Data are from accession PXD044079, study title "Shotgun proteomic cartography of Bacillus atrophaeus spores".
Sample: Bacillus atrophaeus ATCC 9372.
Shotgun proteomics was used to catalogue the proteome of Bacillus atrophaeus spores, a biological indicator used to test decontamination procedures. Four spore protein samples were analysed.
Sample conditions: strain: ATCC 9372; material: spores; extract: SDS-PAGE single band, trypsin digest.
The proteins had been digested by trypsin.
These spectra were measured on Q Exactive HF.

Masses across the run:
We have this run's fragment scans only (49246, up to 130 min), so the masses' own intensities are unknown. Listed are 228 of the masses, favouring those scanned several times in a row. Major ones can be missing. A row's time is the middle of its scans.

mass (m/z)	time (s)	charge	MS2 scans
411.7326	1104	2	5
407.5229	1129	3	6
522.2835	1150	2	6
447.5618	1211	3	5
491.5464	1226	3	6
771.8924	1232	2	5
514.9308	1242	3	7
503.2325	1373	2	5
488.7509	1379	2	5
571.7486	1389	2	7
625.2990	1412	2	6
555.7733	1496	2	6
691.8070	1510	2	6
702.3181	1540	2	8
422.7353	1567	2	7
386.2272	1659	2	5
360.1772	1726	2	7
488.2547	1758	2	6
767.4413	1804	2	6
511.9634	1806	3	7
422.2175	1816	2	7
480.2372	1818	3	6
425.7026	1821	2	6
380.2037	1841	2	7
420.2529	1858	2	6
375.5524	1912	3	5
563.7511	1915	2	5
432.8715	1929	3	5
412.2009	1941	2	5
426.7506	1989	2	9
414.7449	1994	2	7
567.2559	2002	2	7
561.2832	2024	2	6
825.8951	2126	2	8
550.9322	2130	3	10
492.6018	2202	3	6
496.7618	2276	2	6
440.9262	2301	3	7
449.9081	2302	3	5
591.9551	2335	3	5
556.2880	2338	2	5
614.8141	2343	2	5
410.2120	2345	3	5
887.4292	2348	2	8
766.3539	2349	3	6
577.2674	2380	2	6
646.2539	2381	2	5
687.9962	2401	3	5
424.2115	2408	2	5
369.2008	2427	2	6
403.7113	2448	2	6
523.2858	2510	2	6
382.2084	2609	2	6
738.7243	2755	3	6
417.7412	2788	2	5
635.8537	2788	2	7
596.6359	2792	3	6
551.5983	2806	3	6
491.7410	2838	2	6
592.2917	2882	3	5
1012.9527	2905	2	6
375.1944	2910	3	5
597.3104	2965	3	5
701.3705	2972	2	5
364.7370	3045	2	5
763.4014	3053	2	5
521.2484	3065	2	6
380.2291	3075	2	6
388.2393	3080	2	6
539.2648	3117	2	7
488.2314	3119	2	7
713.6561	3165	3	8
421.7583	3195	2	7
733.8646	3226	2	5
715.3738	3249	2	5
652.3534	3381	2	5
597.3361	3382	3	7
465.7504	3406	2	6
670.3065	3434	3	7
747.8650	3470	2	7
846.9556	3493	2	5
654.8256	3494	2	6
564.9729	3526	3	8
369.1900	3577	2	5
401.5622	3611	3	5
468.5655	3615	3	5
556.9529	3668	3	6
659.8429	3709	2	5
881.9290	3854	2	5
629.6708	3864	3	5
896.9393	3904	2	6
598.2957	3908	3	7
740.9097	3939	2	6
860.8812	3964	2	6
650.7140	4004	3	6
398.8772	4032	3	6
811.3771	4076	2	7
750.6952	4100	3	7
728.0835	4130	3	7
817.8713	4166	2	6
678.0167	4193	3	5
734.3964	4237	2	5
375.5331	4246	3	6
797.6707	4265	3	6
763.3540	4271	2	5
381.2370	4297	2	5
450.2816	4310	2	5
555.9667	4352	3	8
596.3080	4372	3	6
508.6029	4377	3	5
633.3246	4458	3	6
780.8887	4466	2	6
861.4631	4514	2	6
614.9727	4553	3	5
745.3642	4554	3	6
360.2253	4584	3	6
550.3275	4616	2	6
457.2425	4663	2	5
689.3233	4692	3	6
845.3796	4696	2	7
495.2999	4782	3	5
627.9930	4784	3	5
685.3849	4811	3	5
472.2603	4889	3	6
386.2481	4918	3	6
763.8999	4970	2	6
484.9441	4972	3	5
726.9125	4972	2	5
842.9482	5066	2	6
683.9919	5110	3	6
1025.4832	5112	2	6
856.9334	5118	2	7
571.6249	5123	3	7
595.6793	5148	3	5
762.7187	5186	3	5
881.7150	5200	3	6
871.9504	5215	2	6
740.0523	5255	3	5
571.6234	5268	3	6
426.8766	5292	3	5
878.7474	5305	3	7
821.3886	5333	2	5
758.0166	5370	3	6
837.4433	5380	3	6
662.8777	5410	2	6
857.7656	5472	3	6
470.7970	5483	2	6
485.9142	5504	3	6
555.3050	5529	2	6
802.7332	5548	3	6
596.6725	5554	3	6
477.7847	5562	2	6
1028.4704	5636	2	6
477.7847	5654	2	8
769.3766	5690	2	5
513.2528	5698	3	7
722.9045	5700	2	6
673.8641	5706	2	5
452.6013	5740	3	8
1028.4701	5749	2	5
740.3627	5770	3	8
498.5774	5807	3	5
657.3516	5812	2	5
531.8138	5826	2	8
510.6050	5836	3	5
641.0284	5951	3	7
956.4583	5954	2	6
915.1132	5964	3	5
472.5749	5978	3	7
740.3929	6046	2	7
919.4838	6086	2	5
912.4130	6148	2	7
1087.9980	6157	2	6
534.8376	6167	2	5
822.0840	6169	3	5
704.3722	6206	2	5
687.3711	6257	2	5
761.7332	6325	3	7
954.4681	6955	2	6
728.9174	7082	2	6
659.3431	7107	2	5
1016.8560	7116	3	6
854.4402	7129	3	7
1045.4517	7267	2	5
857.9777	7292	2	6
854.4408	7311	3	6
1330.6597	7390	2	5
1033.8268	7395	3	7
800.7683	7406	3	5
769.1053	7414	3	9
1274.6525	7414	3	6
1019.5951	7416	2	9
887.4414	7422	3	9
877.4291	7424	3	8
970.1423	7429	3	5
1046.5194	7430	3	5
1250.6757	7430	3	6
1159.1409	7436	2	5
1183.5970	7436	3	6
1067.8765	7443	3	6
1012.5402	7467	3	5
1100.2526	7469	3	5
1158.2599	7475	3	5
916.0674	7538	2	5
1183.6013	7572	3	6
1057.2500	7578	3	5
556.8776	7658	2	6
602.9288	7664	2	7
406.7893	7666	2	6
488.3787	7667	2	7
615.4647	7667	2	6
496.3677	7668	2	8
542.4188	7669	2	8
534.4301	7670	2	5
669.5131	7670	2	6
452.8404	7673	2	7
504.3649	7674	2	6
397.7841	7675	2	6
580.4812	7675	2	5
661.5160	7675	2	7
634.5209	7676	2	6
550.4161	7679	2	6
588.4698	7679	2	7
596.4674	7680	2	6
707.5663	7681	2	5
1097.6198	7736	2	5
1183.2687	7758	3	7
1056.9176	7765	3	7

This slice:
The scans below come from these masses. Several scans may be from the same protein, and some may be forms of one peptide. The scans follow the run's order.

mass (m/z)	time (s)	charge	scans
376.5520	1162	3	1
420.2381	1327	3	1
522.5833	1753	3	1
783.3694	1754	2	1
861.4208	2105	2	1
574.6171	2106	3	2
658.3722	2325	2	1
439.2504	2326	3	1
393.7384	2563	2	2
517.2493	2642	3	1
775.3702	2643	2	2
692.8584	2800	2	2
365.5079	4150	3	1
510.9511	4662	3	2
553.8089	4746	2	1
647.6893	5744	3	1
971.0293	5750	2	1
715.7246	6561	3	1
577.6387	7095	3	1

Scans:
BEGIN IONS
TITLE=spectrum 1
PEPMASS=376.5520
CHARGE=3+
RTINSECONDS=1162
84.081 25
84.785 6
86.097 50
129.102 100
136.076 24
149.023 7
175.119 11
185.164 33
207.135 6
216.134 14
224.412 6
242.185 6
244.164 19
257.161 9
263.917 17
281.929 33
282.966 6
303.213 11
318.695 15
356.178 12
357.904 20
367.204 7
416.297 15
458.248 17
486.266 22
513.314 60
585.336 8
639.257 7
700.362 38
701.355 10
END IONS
Annotation:
84.081,imm(K-17)
86.097,imm(L/I)
129.102,y1-18
185.164,a2
244.164,y2
458.248,y9^2+
486.266,y5
585.336,y6
700.362,y7
Suggested sequence: VISKDVGANPK (confidence 99%)
Source protein: Isoleucine--tRNA ligase (ileS, A0ABM5LW45)

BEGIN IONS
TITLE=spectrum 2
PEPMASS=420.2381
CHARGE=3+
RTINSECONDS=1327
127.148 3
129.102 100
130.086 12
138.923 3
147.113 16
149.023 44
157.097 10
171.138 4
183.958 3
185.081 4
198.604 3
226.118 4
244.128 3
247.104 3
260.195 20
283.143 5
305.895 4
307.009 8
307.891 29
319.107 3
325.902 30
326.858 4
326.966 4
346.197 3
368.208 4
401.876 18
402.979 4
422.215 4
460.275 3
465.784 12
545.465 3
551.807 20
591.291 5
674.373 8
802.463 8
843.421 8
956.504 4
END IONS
Annotation:
129.102,a2
130.086,y1-17
147.113,y1
157.097,b2
244.128,DK internal
260.195,y2
368.208,y10^3+
460.275,y4
465.784,y8^2+
551.807,y10^2+
674.373,y6
802.463,y7
Suggested sequence: GVGDKKDVAEIK (confidence 99%)
Source protein: Cytochrome c550 (BATR1942_10905, A0ABN3ZC57)

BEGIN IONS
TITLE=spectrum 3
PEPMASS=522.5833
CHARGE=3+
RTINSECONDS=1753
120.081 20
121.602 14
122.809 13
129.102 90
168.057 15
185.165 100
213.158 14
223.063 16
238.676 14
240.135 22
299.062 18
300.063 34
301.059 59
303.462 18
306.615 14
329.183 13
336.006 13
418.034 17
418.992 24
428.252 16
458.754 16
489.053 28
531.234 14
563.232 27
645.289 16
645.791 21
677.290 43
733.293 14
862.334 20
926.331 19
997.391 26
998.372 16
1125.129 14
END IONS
Annotation:
185.165,a2
213.158,b2
329.183,EKA internal
428.252,VEKA internal
531.234,y9-64^2+
563.232,y9^2+
645.289,y11-64^2+
645.791,y11-64^2+ isotope
677.290,y11^2+
733.293,y6-64
862.334,y7-64
926.331,y7
997.391,y8
Suggested sequence: IVVEKAEGEM[+15.9949]C[+57.0215]ER (confidence 90%)
Source protein: Isoleucine--tRNA ligase (ileS, A0ABM5LW45)

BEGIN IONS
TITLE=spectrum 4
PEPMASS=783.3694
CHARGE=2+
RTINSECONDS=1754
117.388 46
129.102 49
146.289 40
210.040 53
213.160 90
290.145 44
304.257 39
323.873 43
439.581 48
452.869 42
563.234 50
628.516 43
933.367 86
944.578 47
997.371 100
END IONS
Same neutral mass as scan 3, in a different charge state and at about the same time. Shared peaks include scan 3's b2, y8 and y9^2+.
Annotation:
213.160,b2
563.234,y9^2+
933.367,y8-64
997.371,y8
Suggested sequence: IVVEKAEGEM[+15.9949]C[+57.0215]ER (confidence 90%)
Source protein: Isoleucine--tRNA ligase (ileS, A0ABM5LW45)

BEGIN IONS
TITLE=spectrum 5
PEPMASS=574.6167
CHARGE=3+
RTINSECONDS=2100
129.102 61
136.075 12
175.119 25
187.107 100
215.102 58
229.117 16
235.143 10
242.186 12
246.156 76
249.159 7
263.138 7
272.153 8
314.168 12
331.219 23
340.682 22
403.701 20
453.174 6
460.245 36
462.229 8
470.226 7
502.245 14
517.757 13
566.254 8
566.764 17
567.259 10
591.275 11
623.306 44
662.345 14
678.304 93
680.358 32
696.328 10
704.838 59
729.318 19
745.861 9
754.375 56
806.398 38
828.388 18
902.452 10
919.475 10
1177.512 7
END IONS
Annotation:
136.075,imm(Y)
175.119,y1
187.107,a2
215.102,b2
235.143,VY-28 internal
263.138,VY internal
272.153,y4^2+
314.168,b3
331.219,y2
340.682,y5^2+
453.174,EHAD internal
470.226,y11^3+
502.245,y8^2+
566.764,y9^2+
623.306,y10^2+
662.345,y5-18
680.358,y5
704.838,y11^2+
745.861,y12-17^2+
754.375,y12^2+
Suggested sequence: DVVYIEHADHPDRR (confidence 99%)
Source protein: Isoleucine--tRNA ligase (ileS, A0ABM5LW45)
Another precursor seems to contribute: IDIKSETDAR, 2+, precursor 574.30. Ions: b2 229.117, y2 246.156, y4 462.229, y5 591.275, y6 678.304, y7 806.398

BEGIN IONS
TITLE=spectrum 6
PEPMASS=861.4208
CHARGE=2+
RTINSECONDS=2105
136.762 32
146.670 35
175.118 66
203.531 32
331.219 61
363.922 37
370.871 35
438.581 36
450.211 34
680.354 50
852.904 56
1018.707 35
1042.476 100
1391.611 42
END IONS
The same neutral mass as scan 5, at another charge and at about the same time. Shared peaks include that scan's y1, y2 and y5.
Annotation:
175.118,y1
331.219,y2
680.354,y5
852.904,precursor-17^2+
1042.476,b9
1391.611,b12
Suggested sequence: DVVYIEHADHPDRR (confidence 60%)
Source protein: Isoleucine--tRNA ligase (ileS, A0ABM5LW45), if the peptide is right

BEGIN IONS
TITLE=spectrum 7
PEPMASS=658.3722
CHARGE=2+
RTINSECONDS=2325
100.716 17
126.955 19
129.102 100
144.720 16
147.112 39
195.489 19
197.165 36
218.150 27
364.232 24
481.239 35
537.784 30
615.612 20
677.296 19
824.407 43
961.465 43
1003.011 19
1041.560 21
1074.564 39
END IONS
Annotation:
129.102,y1-18
147.112,y1
218.150,y2
364.232,IIH internal
481.239,y9^2+
537.784,y10^2+
824.407,y8
961.465,y9
1074.564,y10
Suggested sequence: KIIHDALSGYAK (confidence 90%)
Source protein: RNA-binding protein KhpB (khpB, A0ABM5M374)

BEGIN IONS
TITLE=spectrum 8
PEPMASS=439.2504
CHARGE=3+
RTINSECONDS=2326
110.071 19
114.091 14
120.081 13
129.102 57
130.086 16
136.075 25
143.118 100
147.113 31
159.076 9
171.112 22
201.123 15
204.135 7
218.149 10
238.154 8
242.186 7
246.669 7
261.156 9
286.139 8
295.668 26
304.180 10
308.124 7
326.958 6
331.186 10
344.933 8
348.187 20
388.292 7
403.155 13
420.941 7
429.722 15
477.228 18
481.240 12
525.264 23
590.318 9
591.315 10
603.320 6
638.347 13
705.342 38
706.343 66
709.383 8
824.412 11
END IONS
The same neutral mass as scan 7, in a different charge state and at about the same time. The peaks in common include scan 7's y1, y2, y8 and y9^2+.
Annotation:
110.071,imm(H)
129.102,y1-18
130.086,y1-17
136.075,imm(Y)
147.113,y1
201.123,y2-17
218.149,y2
238.154,b4-17^2+
242.186,b2
246.669,b4^2+
295.668,b5-17^2+
304.180,b5^2+
308.124,SGY internal
331.186,b6-17^2+
481.240,y9^2+
525.264,y5
638.347,y6
709.383,y7
824.412,y8
Suggested sequence: KIIHDALSGYAK (confidence 99%)
Source protein: RNA-binding protein KhpB (khpB, A0ABM5M374)
Another precursor seems to contribute: GIDIESGGK, 2+, precursor 438.23. Ions: b2 171.112, y2 204.135, y3 261.156, b3 286.139, y4 348.187, y5 477.228, y7 705.342

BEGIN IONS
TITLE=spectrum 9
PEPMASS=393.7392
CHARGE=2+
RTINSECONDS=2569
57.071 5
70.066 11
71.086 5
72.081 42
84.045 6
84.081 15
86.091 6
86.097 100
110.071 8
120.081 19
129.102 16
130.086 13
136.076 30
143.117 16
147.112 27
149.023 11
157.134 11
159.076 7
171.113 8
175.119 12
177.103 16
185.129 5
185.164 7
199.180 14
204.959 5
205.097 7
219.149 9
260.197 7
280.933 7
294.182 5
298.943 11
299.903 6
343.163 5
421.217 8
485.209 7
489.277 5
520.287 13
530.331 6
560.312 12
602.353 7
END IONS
Annotation:
72.081,imm(V)
84.045,imm(Q-17)
84.081,imm(K-17)
86.097,imm(L/I)
129.102,y1-18
130.086,y1-17
147.112,y1
157.134,a2
185.129,b2
260.197,y2
343.163,DQV internal
602.353,y5
Suggested sequence: LADQVLK (confidence 20%) or AIIDNLK (confidence 15%)
More than one peptide fits the precursor and some of the fragments.
Source protein: RNA-binding protein KhpB (khpB, A0ABM5M374), if the peptide is right

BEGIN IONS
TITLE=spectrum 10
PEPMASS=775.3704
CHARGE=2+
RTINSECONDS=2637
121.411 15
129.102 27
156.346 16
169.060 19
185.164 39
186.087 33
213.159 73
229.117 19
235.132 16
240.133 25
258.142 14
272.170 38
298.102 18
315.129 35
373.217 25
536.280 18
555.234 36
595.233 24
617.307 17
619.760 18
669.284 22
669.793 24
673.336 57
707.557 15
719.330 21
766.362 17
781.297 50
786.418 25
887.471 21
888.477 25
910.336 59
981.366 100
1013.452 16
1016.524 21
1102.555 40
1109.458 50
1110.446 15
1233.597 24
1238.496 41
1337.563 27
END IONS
Compared with scan 4, this peptide measures about 16.00 Da lighter. Shared peaks include that scan's b2. Moved by the same mass, divided by the ion's charge: that scan's y8 to 981.366, y9^2+ to 555.234.
Annotation:
185.164,a2
213.159,b2
229.117,VE internal
240.133,EK-18 internal
258.142,EK internal
555.234,y9^2+
595.233,y4
619.760,y10^2+
669.284,y11^2+
766.362,precursor-18^2+
781.297,y6
910.336,y7
981.366,y8
1109.458,y9
1238.496,y10
1337.563,y11
Suggested sequence: IVVEKAEGEMC[+57.0215]ER (confidence 99%)
Source protein: Isoleucine--tRNA ligase (ileS, A0ABM5LW45)
Another precursor seems to contribute: GQEMSQTIHYTPR, 2+, precursor 774.37. Ions: b2 186.087, y2 272.170, b3 315.129, y3 373.217, y4 536.280, y5 673.336, y6 786.418, y7 887.471, y9 1102.555, y10 1233.597

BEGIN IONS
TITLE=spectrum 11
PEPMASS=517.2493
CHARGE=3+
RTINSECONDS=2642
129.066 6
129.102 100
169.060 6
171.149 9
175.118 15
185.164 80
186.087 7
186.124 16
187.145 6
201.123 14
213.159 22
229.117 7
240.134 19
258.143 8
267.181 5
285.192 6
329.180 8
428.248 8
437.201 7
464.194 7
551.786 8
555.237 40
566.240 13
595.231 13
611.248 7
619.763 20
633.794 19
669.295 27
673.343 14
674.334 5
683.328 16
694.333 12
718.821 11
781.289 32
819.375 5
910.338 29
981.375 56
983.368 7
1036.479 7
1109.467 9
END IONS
Same neutral mass as scan 10, at another charge and at about the same time. The peaks in common include scan 10's y4, y6, y7, y8, y9, y9^2+, y10^2+ and y11^2+.
Annotation:
175.118,y1
185.164,a2
201.123,VE-28 internal
213.159,b2
229.117,VE internal
240.134,EK-18 internal
258.143,EK internal
329.180,EKA internal
428.248,VEKA internal
464.194,y3
555.237,y9^2+
595.231,y4
611.248,y10-17^2+
619.763,y10^2+
669.295,y11^2+
718.821,y12^2+
781.289,y6
910.338,y7
981.375,y8
1109.467,y9
Suggested sequence: IVVEKAEGEMC[+57.0215]ER (confidence 99%)
Source protein: Isoleucine--tRNA ligase (ileS, A0ABM5LW45)

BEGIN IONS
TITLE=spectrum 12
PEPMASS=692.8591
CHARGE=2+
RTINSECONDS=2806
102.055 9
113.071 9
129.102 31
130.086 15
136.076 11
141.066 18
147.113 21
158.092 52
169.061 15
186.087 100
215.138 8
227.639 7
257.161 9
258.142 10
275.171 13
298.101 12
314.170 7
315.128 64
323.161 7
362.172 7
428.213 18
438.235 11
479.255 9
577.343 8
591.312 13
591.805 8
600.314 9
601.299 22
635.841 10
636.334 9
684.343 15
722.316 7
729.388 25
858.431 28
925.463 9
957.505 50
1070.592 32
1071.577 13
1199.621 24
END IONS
Annotation:
102.055,imm(E)
129.102,y1-18
130.086,y1-17
136.076,imm(Y)
147.113,y1
158.092,a2
169.061,b2-17
186.087,b2
257.161,y2-18
258.142,y2-17
275.171,y2
298.101,b3-17
314.170,AEI internal
315.128,b3
428.213,b4
438.235,y3
479.255,y7^2+
591.312,y9-18^2+
591.805,y9-17^2+
600.314,y9^2+
601.299,y4
635.841,y10^2+
684.343,precursor-17^2+
729.388,y5
858.431,y6
957.505,y7
1070.592,y8
1199.621,y9
Suggested sequence: NAEIVEKYYQK (confidence 99%)
Source protein: Isoleucine--tRNA ligase (ileS, A0ABM5LW45)

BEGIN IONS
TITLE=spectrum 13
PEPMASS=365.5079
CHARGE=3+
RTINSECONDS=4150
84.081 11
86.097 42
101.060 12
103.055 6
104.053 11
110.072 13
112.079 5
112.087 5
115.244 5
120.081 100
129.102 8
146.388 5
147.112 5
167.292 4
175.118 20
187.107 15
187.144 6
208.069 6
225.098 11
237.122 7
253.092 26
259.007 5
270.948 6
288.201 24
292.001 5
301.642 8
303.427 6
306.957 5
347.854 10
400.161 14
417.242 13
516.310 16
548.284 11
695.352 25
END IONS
Annotation:
86.097,imm(L/I)
104.053,imm(M)
110.072,imm(H)
112.087,imm(R-17)
120.081,imm(F)
175.118,y1
225.098,DH-28 internal
253.092,DH internal
288.201,y2
400.161,b3
417.242,y3
548.284,y4
695.352,y5
Suggested sequence: FDHFMELR (confidence 99%)
Source protein: Isoleucine--tRNA ligase (ileS, A0ABM5LW45)

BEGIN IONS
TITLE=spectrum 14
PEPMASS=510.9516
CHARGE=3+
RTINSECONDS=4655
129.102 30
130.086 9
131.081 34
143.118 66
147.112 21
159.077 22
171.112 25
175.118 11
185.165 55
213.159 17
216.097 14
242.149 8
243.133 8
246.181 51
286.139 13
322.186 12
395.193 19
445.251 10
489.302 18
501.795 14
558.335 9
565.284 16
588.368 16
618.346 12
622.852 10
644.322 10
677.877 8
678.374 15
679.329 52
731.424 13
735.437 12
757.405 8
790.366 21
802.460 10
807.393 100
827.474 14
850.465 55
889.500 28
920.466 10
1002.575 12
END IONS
Annotation:
129.102,y1-18
130.086,y1-17
131.081,a2
147.112,y1
159.077,b2
246.181,y2
445.251,y8^2+
501.795,y9^2+
558.335,y10^2+
618.346,y5
622.852,y11^2+
677.877,y12-18^2+
678.374,y12-17^2+
731.424,y6
802.460,y7
889.500,y8
1002.575,y9
Suggested sequence: ASQELLSAIKEDVK (confidence 99%)
Source protein: Isoleucine--tRNA ligase (ileS, A0ABM5LW45)
Another precursor seems to contribute: AVDFVGTIAK, 2+, precursor 510.79. Ions: b2 171.112, b3 286.139, y5 489.302, y6 588.368, y7 735.437, y8 850.465

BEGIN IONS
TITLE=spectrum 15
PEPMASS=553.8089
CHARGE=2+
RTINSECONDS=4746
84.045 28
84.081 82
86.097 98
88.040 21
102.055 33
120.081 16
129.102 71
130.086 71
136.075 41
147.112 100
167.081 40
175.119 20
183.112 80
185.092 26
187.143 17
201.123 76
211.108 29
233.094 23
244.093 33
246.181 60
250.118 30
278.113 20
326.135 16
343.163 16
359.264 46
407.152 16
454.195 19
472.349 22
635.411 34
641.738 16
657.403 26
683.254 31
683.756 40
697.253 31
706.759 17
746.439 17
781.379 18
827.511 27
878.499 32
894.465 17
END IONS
Annotation:
84.045,imm(E-18)
84.081,imm(K-17)
86.097,imm(L/I)
88.040,imm(D)
102.055,a1
129.102,y1-18
130.086,y1-17
136.075,imm(Y)
147.112,y1
201.123,a2
211.108,b2-18
244.093,DQ internal
246.181,y2
326.135,b3-18
343.163,VDQ internal
359.264,y3
407.152,DQY internal
454.195,b4-18
472.349,y4
635.411,y5
746.439,y6-17
878.499,y7
Suggested sequence: EVDQYILVK (confidence 99%)
Source protein: Isoleucine--tRNA ligase (ileS, A0ABM5LW45)

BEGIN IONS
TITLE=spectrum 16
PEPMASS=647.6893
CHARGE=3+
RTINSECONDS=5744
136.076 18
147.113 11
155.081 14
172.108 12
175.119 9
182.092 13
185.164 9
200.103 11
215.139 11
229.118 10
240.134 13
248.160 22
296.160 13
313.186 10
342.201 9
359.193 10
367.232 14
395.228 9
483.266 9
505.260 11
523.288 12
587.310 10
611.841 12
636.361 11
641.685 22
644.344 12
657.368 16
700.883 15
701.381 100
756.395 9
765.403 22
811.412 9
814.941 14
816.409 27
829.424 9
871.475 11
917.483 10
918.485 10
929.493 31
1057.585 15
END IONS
Annotation:
147.113,y1
172.108,a2
182.092,b2-18
200.103,b2
215.139,LT internal
229.118,VE internal
248.160,y2
296.160,b3-17
313.186,b3
342.201,LVE internal
359.193,y3-18
395.228,b4-17
505.260,y4
523.288,b5-18
611.841,b11-18^2+
641.685,precursor-18^3+
644.344,y11^2+
700.883,y12^2+
701.381,y6
756.395,y13-18^2+
765.403,y13^2+
814.941,y14^2+
816.409,y7
871.475,y15^2+
929.493,y8
1057.585,y9
Suggested sequence: QALVELTEKLDPVQETK (confidence 99%)
Source protein: RNA-binding protein KhpB (khpB, A0ABM5M374)

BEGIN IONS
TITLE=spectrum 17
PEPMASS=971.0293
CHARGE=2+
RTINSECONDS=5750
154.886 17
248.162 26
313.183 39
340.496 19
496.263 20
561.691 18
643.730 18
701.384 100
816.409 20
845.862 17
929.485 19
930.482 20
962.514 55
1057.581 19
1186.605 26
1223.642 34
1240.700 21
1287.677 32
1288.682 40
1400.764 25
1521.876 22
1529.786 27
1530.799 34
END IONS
The same neutral mass as scan 16, in a different charge state and at about the same time. Recurring here: scan 16's b3, y2, y6, y7, y8 and y9.
Annotation:
248.162,y2
313.183,b3
701.384,y6
816.409,y7
929.485,y8
930.482,y8 isotope
962.514,precursor-17^2+
1057.581,y9
1223.642,b11-17
1240.700,b11
1287.677,y11
1288.682,y11 isotope
1400.764,y12
1529.786,y13
1530.799,y13 isotope
Suggested sequence: QALVELTEKLDPVQETK (confidence 99%)
Source protein: RNA-binding protein KhpB (khpB, A0ABM5M374)

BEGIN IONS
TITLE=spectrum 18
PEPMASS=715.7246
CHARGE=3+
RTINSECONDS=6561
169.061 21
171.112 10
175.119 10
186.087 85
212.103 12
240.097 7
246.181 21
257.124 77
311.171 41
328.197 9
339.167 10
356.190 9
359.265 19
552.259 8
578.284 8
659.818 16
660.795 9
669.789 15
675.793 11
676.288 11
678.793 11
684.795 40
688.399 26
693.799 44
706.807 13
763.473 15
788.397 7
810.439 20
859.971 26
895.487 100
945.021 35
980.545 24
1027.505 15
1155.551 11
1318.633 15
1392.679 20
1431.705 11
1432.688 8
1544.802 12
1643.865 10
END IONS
Annotation:
169.061,b2-17
171.112,AV internal
186.087,b2
240.097,b3-17
246.181,y2
257.124,b3
328.197,a4
339.167,b4-17
356.190,b4
359.265,y3
688.399,y11^2+
763.473,y6
810.439,y13^2+
859.971,y14^2+
895.487,y15^2+
945.021,y16^2+
980.545,y17^2+
Suggested sequence: ANAVAVEDLREVDQYILVK (confidence 99%)
Source protein: Isoleucine--tRNA ligase (ileS, A0ABM5LW45)

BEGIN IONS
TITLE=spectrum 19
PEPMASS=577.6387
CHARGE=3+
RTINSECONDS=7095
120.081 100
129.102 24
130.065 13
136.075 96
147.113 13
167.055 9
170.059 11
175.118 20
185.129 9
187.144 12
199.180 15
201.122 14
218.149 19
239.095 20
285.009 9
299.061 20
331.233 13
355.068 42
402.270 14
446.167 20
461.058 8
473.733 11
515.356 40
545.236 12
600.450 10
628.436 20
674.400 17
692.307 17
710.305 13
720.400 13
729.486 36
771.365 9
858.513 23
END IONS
Annotation:
120.081,imm(F)
129.102,y1-18
136.075,imm(Y)
147.113,y1
185.129,LA internal
201.122,y2-17
218.149,y2
331.233,y3
402.270,y4
446.167,b4-18
515.356,y5
545.236,b5-18
628.436,y6
692.307,b6-18
710.305,b6
729.486,y7
858.513,y8
Suggested sequence: SM[+15.9949]QTVFYETLLALAK (confidence 99%)
Source protein: Isoleucine--tRNA ligase (ileS, A0ABM5LW45)

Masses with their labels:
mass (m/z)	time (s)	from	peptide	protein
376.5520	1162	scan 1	VISKDVGANPK	ileS
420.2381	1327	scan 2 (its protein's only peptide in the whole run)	GVGDKKDVAEIK	Cytochrome c550 (A0ABN3ZC57) (rests on one peptide)
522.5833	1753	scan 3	IVVEKAEGEM[+15.9949]C[+57.0215]ER	ileS
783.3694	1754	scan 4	IVVEKAEGEM[+15.9949]C[+57.0215]ER	ileS
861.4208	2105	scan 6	DVVYIEHADHPDRR (uncertain)	ileS, if the peptide is right
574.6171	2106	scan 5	DVVYIEHADHPDRR	ileS
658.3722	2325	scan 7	KIIHDALSGYAK	khpB
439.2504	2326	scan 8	KIIHDALSGYAK	khpB
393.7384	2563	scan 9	LADQVLK (only a guess)	khpB, if the peptide is right
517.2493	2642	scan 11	IVVEKAEGEMC[+57.0215]ER	ileS
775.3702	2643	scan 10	IVVEKAEGEMC[+57.0215]ER	ileS
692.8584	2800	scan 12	NAEIVEKYYQK	ileS
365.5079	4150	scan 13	FDHFMELR	ileS
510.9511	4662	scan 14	ASQELLSAIKEDVK	ileS
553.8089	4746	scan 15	EVDQYILVK	ileS
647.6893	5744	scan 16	QALVELTEKLDPVQETK	khpB
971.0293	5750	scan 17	QALVELTEKLDPVQETK	khpB
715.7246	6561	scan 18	ANAVAVEDLREVDQYILVK	ileS
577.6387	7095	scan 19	SM[+15.9949]QTVFYETLLALAK	ileS

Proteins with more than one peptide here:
- Scans 1, 3, 4, 5, 10, 11, 12, 13, 14, 15, 18 and 19: 9 peptides of Isoleucine--tRNA ligase (ileS, A0ABM5LW45). These scans cover residues 665-683, 725-753, 799-806, 837-850, 877-889, 892-902 and 910-920 of its 920 residues. Scan 6 may belong here too.
- Scans 7, 8, 16 and 17: 2 peptides of RNA-binding protein KhpB (khpB, A0ABM5M374). These scans cover residues 49-65 and 175-186 of its 207 residues. Scan 9 may belong here too.